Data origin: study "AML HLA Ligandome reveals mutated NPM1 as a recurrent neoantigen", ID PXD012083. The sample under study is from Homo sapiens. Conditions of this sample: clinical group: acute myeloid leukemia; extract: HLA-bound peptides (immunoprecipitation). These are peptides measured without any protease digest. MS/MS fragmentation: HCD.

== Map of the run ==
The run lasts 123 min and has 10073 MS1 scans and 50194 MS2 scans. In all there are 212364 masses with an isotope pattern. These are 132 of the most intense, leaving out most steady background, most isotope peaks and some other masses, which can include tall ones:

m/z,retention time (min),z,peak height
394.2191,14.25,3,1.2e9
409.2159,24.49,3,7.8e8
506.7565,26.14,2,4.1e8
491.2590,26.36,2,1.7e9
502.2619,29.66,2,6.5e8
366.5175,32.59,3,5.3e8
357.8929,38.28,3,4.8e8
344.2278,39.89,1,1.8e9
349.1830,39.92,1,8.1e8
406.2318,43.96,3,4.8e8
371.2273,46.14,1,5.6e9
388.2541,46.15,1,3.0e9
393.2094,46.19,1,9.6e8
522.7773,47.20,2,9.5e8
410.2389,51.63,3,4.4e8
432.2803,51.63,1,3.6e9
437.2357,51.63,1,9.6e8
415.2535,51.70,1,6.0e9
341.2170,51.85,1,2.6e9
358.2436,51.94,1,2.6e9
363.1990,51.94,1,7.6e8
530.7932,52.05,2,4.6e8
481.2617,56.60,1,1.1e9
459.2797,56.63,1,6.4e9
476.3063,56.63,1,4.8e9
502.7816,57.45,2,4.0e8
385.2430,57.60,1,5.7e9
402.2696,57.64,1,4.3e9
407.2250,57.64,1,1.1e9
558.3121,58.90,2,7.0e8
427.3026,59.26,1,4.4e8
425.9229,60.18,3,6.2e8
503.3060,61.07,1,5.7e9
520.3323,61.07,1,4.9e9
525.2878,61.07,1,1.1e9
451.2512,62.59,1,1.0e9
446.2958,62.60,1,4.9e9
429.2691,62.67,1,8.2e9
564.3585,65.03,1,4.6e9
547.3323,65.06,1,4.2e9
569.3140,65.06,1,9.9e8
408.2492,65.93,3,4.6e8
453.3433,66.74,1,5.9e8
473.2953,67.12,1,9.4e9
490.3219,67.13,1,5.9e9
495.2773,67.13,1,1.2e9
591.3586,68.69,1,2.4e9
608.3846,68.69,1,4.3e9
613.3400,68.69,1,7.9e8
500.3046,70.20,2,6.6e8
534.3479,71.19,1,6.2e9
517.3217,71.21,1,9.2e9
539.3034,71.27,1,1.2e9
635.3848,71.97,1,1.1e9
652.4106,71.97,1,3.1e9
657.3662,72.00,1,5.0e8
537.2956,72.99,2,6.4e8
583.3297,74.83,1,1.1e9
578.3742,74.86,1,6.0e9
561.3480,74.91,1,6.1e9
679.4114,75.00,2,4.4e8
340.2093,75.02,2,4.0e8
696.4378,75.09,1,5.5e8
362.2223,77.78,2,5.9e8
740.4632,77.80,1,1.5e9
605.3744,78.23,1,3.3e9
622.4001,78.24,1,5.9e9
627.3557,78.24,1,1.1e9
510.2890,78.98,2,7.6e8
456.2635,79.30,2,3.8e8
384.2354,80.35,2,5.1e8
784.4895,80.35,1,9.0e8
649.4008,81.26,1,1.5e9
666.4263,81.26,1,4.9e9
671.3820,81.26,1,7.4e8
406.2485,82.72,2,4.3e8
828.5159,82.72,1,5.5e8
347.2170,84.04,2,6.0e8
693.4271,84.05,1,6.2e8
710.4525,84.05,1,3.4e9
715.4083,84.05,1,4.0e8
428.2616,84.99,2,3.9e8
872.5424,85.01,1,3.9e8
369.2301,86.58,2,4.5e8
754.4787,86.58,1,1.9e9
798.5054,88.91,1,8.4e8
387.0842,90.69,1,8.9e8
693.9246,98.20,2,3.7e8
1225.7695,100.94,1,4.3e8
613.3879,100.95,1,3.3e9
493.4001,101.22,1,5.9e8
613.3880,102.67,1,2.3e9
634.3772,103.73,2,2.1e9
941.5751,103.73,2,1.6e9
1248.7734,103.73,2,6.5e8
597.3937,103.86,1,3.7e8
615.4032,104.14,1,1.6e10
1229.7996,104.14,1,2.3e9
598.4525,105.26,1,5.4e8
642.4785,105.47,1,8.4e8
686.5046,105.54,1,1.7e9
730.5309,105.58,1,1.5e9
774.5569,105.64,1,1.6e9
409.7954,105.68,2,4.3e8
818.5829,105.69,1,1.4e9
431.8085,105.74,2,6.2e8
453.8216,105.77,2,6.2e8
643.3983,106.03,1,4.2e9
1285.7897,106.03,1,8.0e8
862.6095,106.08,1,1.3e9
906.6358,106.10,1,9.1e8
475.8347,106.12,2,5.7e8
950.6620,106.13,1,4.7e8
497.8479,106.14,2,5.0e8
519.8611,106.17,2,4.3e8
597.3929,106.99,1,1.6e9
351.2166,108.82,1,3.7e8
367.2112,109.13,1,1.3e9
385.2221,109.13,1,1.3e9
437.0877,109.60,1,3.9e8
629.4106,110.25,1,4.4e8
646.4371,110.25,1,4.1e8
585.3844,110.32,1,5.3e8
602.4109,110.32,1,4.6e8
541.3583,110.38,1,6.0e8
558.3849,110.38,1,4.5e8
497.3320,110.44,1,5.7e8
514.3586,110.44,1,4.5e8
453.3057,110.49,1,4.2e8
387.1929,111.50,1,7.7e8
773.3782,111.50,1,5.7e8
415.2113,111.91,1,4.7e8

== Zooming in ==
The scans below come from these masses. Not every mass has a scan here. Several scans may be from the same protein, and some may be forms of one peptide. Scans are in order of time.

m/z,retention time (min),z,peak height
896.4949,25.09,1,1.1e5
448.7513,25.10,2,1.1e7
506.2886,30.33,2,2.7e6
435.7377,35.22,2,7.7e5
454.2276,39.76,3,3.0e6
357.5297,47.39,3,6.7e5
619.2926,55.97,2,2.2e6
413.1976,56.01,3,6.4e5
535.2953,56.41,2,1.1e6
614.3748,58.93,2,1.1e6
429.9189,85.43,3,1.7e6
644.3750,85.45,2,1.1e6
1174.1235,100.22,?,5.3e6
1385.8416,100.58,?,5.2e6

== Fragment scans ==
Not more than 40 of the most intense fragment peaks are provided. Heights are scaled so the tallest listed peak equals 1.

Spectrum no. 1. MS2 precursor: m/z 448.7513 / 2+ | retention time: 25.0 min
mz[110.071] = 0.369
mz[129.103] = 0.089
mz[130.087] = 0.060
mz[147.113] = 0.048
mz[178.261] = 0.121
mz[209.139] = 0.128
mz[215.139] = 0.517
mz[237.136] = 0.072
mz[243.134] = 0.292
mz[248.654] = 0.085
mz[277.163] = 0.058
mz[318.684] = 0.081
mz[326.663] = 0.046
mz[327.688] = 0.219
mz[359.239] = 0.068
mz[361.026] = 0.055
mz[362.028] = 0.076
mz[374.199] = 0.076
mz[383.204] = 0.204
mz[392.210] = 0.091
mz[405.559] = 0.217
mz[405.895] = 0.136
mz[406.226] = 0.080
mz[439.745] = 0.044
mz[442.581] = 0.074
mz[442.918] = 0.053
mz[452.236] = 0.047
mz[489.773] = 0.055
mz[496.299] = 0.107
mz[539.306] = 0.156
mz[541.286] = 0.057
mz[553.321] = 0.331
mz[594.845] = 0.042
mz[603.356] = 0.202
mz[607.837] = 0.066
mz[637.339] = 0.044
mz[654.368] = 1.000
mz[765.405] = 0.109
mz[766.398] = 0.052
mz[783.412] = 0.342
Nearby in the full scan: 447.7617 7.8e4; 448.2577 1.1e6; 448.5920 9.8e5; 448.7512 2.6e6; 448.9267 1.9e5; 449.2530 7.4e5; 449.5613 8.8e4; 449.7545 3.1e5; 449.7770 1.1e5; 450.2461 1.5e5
Matched peaks: y3+ at 359.239 | y4+ at 496.299 | y4++ at 248.654 | y5+ at 553.321 | y5++ at 277.163 | y6+ at 654.368 | y6++ at 327.688 | y7+ at 783.412 | y7++ at 392.210 | b2+ at 243.134 | b7+ at 765.405 | b7++ at 383.204 | y6-NH3+ at 637.339 | y6-H2O++ at 318.684 | b7-H2O++ at 374.199 | a2+ at 215.139 | p-H2O++ at 439.745 | int TGHR at 452.236 | imm. H at 110.071
Likeliest peptide: LETGHRAL
Estimated confidence: 0.99

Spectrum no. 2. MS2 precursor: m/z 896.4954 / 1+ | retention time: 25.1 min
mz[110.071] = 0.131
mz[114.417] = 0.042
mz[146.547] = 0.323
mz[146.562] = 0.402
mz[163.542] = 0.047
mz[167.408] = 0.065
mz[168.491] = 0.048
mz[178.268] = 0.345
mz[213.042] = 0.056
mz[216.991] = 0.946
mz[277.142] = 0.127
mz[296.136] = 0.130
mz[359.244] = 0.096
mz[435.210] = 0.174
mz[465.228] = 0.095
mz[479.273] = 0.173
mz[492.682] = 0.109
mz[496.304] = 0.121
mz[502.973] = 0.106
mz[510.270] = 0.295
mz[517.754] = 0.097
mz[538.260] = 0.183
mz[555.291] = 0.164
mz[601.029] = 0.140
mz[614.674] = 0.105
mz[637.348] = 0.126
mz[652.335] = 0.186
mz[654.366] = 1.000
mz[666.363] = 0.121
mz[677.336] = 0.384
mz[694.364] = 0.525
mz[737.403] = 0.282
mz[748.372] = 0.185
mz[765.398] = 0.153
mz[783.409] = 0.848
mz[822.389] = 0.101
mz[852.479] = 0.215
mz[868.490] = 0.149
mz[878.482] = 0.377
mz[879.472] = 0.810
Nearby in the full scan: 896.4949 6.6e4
Same neutral mass as scan 1, at another charge and at about the same time. Shared peaks include that scan's b7+, y3+, y4+, y6+ and y7+.
Matched peaks: y3+ at 359.244 | y4+ at 496.304 | y6+ at 654.366 | y7+ at 783.409 | b5+ at 538.260 | b6+ at 694.364 | b7+ at 765.398 | y4-NH3+ at 479.273 | y6-NH3+ at 637.348 | b6-NH3+ at 677.336 | b7-NH3+ at 748.372 | a5+ at 510.270 | a6+ at 666.363 | a7+ at 737.403 | p-H2O+ at 878.482 | p-NH3+ at 879.472 | int TGH at 296.136 | imm. H at 110.071
Likeliest peptide: LETGHRAL
Estimated confidence: 0.99

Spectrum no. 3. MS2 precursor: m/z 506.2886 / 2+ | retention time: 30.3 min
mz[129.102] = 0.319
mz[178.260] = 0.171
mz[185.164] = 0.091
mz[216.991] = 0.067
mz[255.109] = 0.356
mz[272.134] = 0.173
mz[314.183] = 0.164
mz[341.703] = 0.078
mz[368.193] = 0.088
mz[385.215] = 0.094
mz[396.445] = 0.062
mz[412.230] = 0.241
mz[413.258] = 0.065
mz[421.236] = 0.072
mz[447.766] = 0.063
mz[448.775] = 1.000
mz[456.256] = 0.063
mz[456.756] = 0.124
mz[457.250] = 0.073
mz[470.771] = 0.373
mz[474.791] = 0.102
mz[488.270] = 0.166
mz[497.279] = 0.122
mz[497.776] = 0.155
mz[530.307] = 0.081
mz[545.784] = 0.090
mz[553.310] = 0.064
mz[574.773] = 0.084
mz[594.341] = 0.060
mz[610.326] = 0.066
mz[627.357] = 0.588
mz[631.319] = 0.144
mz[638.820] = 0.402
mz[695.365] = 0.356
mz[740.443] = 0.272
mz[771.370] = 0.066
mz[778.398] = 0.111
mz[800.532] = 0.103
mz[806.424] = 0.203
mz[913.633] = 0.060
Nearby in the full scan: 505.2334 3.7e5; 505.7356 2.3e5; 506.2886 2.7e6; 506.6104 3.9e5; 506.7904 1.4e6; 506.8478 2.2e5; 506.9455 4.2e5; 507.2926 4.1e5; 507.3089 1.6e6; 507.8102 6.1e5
Matched peaks: y6+ at 530.307 | y7+ at 627.357 | y7++ at 314.183 | y8+ at 740.443 | y9++ at 448.775 | b2+ at 272.134 | b3+ at 385.215 | b5+ at 553.310 | b6+ at 610.326 | b8++ at 412.230 | b2-NH3+ at 255.109 | b3-NH3+ at 368.193 | b8-NH3+ at 806.424 | p-H2O++ at 497.279 | p-NH3++ at 497.776
Likeliest peptide: DRLPAGGRVA
Estimated confidence: 0.99

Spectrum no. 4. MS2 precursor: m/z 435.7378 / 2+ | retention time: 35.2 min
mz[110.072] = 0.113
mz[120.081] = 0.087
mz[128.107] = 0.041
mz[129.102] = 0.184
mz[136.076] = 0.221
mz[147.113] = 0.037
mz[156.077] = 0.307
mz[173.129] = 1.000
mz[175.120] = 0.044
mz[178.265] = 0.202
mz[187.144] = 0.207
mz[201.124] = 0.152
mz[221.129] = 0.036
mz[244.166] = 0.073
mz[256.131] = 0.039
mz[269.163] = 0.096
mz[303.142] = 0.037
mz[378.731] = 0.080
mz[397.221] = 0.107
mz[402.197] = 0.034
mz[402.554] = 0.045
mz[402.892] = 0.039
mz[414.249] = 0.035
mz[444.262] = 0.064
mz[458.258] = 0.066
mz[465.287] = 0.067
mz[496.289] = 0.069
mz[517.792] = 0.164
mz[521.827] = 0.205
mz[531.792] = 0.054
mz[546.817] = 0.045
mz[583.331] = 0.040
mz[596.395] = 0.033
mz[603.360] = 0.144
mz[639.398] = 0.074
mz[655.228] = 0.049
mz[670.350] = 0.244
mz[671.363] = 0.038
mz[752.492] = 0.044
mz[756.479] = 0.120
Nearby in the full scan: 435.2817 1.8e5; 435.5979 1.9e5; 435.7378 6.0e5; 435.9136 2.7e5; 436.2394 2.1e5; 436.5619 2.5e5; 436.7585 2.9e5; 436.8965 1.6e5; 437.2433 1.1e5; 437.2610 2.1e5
Matched peaks: y1+ at 156.077 | y2+ at 269.163 | y4+ at 397.221 | y5+ at 496.289 | y6+ at 583.331 | y7+ at 670.350 | b2+ at 201.124 | a2+ at 173.129 | imm. H at 110.072
Likeliest peptide: TVSSVGALH
Estimated confidence: 0.99

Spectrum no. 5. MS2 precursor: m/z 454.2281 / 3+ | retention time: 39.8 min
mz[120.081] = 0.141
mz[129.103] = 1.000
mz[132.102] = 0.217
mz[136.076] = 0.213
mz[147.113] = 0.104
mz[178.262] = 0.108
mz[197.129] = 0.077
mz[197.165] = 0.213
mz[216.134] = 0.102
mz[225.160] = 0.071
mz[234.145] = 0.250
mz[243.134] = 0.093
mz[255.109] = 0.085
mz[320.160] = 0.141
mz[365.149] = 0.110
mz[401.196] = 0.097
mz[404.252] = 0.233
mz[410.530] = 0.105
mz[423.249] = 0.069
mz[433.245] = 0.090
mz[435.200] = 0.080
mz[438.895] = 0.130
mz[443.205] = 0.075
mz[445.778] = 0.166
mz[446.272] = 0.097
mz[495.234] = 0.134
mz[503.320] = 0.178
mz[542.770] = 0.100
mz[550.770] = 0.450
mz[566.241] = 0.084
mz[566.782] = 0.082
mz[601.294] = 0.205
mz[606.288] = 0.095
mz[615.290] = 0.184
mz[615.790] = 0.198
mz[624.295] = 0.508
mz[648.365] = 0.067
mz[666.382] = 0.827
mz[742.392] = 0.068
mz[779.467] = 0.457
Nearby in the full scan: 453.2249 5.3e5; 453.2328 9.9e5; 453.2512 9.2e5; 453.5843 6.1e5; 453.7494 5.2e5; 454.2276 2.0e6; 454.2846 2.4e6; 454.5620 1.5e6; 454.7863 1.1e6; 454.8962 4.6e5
Matched peaks: y1+ at 132.102 | b3+ at 435.200 | b4+ at 566.241 | b6++ at 443.205 | b8++ at 550.770 | b9++ at 615.290 | y2-H2O+ at 243.134 | b2-NH3+ at 255.109 | b9-H2O++ at 606.288 | imm. Y at 136.076 | b9++ isotope at 615.790
Likeliest peptide: DRYMYRSKEL
Estimated confidence: 0.98

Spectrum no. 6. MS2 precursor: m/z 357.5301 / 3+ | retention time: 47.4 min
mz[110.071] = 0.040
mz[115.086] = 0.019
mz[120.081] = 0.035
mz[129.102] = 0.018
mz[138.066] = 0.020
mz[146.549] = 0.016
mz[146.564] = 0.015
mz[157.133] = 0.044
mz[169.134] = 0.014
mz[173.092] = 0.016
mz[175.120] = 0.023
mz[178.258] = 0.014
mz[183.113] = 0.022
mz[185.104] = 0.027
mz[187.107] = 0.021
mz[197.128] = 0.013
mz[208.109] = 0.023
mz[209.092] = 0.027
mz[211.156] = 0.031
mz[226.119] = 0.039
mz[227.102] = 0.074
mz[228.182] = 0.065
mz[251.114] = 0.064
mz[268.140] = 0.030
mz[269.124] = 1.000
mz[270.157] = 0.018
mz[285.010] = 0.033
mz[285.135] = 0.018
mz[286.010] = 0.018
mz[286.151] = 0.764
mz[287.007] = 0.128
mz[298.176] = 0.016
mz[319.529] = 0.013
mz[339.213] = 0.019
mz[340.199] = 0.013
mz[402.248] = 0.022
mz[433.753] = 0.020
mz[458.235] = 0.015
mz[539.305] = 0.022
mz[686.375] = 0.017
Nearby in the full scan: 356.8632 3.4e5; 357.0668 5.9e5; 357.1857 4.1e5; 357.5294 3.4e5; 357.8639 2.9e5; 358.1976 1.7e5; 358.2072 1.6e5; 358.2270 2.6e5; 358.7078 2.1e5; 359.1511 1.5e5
Matched peaks: y1+ at 175.120 | y3+ at 402.248 | y4+ at 539.305 | y4++ at 270.157 | y5+ at 686.375 | y2-NH3+ at 286.151 | a2+ at 157.133 | imm. H at 110.071 | imm. F at 120.081
Likeliest peptide: ALAEFHVQR
Estimated confidence: 0.55

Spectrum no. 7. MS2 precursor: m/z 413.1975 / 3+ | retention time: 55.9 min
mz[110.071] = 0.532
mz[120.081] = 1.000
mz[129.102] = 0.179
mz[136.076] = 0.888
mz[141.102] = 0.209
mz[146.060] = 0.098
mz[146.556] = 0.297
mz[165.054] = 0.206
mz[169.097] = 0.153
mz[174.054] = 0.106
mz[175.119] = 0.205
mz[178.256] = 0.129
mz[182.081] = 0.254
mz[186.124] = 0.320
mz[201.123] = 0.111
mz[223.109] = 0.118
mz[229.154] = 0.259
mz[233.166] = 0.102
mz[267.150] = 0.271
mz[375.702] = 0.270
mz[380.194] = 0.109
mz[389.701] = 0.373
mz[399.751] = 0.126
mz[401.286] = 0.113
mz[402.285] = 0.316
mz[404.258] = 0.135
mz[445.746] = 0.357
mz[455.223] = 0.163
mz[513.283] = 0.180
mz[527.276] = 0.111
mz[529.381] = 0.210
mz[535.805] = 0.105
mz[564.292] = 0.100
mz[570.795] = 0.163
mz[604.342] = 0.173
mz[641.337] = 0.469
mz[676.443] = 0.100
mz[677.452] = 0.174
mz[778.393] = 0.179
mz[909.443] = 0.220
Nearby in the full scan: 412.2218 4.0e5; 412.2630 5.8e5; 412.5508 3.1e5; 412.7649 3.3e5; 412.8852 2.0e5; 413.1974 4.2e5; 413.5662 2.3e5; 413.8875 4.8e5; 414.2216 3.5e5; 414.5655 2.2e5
Matched peaks: y1+ at 182.081 | b4+ at 513.283 | b5+ at 641.337 | b6+ at 778.393 | b6++ at 389.701 | b7+ at 909.443 | b7++ at 455.223 | imm. H at 110.071 | imm. F at 120.081 | imm. Y at 136.076
Likeliest peptide: RLQDQHMFY
Estimated confidence: 0.99

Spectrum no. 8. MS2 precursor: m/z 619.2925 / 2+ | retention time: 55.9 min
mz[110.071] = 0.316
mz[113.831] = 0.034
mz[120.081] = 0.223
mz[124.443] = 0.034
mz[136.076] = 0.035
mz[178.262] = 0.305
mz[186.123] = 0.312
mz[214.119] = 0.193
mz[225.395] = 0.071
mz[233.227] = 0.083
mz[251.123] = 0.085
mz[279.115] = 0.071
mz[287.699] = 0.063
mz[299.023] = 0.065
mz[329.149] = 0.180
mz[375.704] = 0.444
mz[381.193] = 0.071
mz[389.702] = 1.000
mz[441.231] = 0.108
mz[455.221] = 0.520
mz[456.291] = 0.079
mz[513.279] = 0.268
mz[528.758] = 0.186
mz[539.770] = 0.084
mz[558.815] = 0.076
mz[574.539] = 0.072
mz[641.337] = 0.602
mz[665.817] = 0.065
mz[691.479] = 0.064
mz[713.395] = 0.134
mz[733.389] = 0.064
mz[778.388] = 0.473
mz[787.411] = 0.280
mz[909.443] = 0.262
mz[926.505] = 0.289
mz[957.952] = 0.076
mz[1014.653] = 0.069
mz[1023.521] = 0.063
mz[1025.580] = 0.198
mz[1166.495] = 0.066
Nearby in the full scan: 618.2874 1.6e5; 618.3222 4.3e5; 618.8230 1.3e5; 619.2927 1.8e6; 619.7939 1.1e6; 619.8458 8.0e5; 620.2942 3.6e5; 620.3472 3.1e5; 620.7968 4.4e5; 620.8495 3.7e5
The same neutral mass as scan 7, at another charge and at about the same time. Recurring here: scan 7's b4+, b5+, b6+, b6++, b7+ and b7++.
Matched peaks: y2+ at 329.149 | b4+ at 513.279 | b5+ at 641.337 | b6+ at 778.388 | b6++ at 389.702 | b7+ at 909.443 | b7++ at 455.221 | b8++ at 528.758 | b6-NH3++ at 381.193 | int MF-CO at 251.123 | int MF at 279.115 | imm. H at 110.071 | imm. F at 120.081 | imm. Y at 136.076
Likeliest peptide: RLQDQHMFY
Estimated confidence: 0.99

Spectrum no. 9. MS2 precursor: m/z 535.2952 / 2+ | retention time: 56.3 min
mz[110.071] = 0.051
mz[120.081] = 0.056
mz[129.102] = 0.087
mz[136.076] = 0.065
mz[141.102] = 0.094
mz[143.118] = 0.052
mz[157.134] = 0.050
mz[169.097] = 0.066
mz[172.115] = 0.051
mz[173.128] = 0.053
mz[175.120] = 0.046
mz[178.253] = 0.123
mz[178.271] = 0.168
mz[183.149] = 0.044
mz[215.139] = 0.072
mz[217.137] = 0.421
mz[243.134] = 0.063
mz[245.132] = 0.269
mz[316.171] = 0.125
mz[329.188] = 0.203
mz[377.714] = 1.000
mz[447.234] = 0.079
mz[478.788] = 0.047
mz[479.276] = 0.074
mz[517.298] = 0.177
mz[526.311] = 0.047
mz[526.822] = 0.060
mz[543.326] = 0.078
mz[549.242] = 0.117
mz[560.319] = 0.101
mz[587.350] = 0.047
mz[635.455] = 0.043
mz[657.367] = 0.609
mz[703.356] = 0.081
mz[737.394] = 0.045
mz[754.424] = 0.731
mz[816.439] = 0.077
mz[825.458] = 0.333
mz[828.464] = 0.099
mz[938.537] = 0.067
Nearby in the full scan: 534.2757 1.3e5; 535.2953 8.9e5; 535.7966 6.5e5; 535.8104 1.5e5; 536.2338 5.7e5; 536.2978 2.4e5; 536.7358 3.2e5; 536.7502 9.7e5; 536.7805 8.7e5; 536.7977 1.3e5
Matched peaks: y1+ at 175.120 | y4+ at 447.234 | y5+ at 560.319 | y6+ at 657.367 | y6++ at 329.188 | y7+ at 754.424 | y7++ at 377.714 | y8+ at 825.458 | y9+ at 938.537 | b2+ at 245.132 | b3+ at 316.171 | y7-NH3+ at 737.394 | a2+ at 217.137 | int AP-CO at 141.102 | int AP at 169.097
Likeliest peptide: MLAPPLGNTR
Estimated confidence: 0.99

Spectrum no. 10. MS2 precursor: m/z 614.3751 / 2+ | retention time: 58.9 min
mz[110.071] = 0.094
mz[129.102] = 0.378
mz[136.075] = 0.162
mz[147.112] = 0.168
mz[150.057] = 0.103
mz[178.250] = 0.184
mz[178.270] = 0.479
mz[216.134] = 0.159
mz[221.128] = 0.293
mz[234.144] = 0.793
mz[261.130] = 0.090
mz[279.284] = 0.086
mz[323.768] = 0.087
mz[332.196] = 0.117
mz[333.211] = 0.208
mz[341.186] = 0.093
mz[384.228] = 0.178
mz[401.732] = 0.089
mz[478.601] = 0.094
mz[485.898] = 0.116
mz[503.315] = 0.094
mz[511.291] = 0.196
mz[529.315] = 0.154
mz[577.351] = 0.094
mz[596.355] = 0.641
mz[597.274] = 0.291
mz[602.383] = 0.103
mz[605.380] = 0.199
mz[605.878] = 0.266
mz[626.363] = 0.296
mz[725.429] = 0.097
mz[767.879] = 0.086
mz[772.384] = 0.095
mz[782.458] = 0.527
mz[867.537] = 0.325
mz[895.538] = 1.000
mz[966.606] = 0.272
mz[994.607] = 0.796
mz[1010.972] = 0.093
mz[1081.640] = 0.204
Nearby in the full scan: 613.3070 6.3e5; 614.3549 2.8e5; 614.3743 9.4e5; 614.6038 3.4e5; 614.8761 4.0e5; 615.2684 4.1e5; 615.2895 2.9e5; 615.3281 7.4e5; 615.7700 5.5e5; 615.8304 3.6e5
Matched peaks: y1+ at 147.112 | y2+ at 234.144 | y3+ at 333.211 | y5+ at 503.315 | y6+ at 602.383 | b5+ at 626.363 | b6+ at 725.429 | b7+ at 782.458 | b8+ at 895.538 | b9+ at 994.607 | b10+ at 1081.640 | y1-H2O+ at 129.102 | y2-H2O+ at 216.134 | a8+ at 867.537 | a9+ at 966.606 | p-H2O++ at 605.380 | p-H2O++ isotope at 605.878
Likeliest peptide: RLLQDVGLVSK
Estimated confidence: 0.99

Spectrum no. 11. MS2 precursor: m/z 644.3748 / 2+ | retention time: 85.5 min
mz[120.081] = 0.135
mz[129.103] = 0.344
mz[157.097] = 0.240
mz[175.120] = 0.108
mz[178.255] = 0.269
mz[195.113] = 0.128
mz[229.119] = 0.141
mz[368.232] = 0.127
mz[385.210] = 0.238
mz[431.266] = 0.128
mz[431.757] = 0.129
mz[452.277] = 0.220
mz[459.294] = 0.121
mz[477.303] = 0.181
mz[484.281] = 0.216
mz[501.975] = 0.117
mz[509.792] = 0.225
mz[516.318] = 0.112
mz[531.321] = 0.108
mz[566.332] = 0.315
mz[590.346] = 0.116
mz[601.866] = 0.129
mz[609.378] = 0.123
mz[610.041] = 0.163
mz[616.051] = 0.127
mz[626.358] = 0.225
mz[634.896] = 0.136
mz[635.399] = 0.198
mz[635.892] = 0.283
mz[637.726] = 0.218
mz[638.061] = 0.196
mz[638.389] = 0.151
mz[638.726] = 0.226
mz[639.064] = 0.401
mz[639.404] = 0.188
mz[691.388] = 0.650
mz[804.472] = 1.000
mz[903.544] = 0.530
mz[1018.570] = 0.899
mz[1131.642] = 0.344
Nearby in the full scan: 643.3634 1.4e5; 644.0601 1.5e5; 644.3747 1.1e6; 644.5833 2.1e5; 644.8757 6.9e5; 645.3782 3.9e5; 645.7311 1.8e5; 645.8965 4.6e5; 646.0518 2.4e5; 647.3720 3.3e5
Matched peaks: y1+ at 175.120 | y4+ at 590.346 | y5+ at 691.388 | y6+ at 804.472 | y7+ at 903.544 | y7++ at 452.277 | y8+ at 1018.570 | y8++ at 509.792 | y9+ at 1131.642 | y9++ at 566.332 | b2+ at 157.097 | b4+ at 385.210 | b5+ at 484.281 | a2+ at 129.103 | int ID at 229.119
Likeliest peptide: GVIDVITKTWR
Estimated confidence: 0.99

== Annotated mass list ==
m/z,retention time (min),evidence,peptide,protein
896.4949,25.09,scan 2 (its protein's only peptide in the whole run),LETGHRAL,CINP (rests on one peptide)
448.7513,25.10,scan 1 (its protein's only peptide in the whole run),LETGHRAL,CINP (rests on one peptide)
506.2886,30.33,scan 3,DRLPAGGRVA,ABCA7
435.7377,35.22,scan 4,TVSSVGALH,PPP6R1
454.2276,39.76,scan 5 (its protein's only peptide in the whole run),DRYMYRSKEL,USP28 (rests on one peptide)
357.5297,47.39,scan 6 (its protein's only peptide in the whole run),ALAEFHVQR (uncertain),"PEX26, if the peptide is right (rests on one peptide)"
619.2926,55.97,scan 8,RLQDQHMFY,SLC25A32
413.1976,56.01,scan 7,RLQDQHMFY,SLC25A32
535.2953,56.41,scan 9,MLAPPLGNTR,PPP6R1
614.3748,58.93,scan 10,RLLQDVGLVSK,ABCA7
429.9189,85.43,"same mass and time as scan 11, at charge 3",GVIDVITKTWR,SLC25A32
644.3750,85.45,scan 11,GVIDVITKTWR,SLC25A32
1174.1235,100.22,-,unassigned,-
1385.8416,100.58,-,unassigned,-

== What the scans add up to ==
- Scans 3 and 10: 2 peptides of Phospholipid-transporting ATPase ABCA7 (ABCA7, Q8IZY2). These scans cover residues 679-688 and 922-932 of its 2146 residues.
- Scans 4 and 9: 2 peptides of Serine/threonine-protein phosphatase 6 regulatory subunit 1 (PPP6R1, Q9UPN7). These scans cover residues 310-318 and 346-355 of its 881 residues.
- Scans 7, 8 and 11: 2 peptides of Solute carrier family 25 member 32 (SLC25A32, Q9H2D1). These scans cover residues 251-259 and 261-271 of its 315 residues.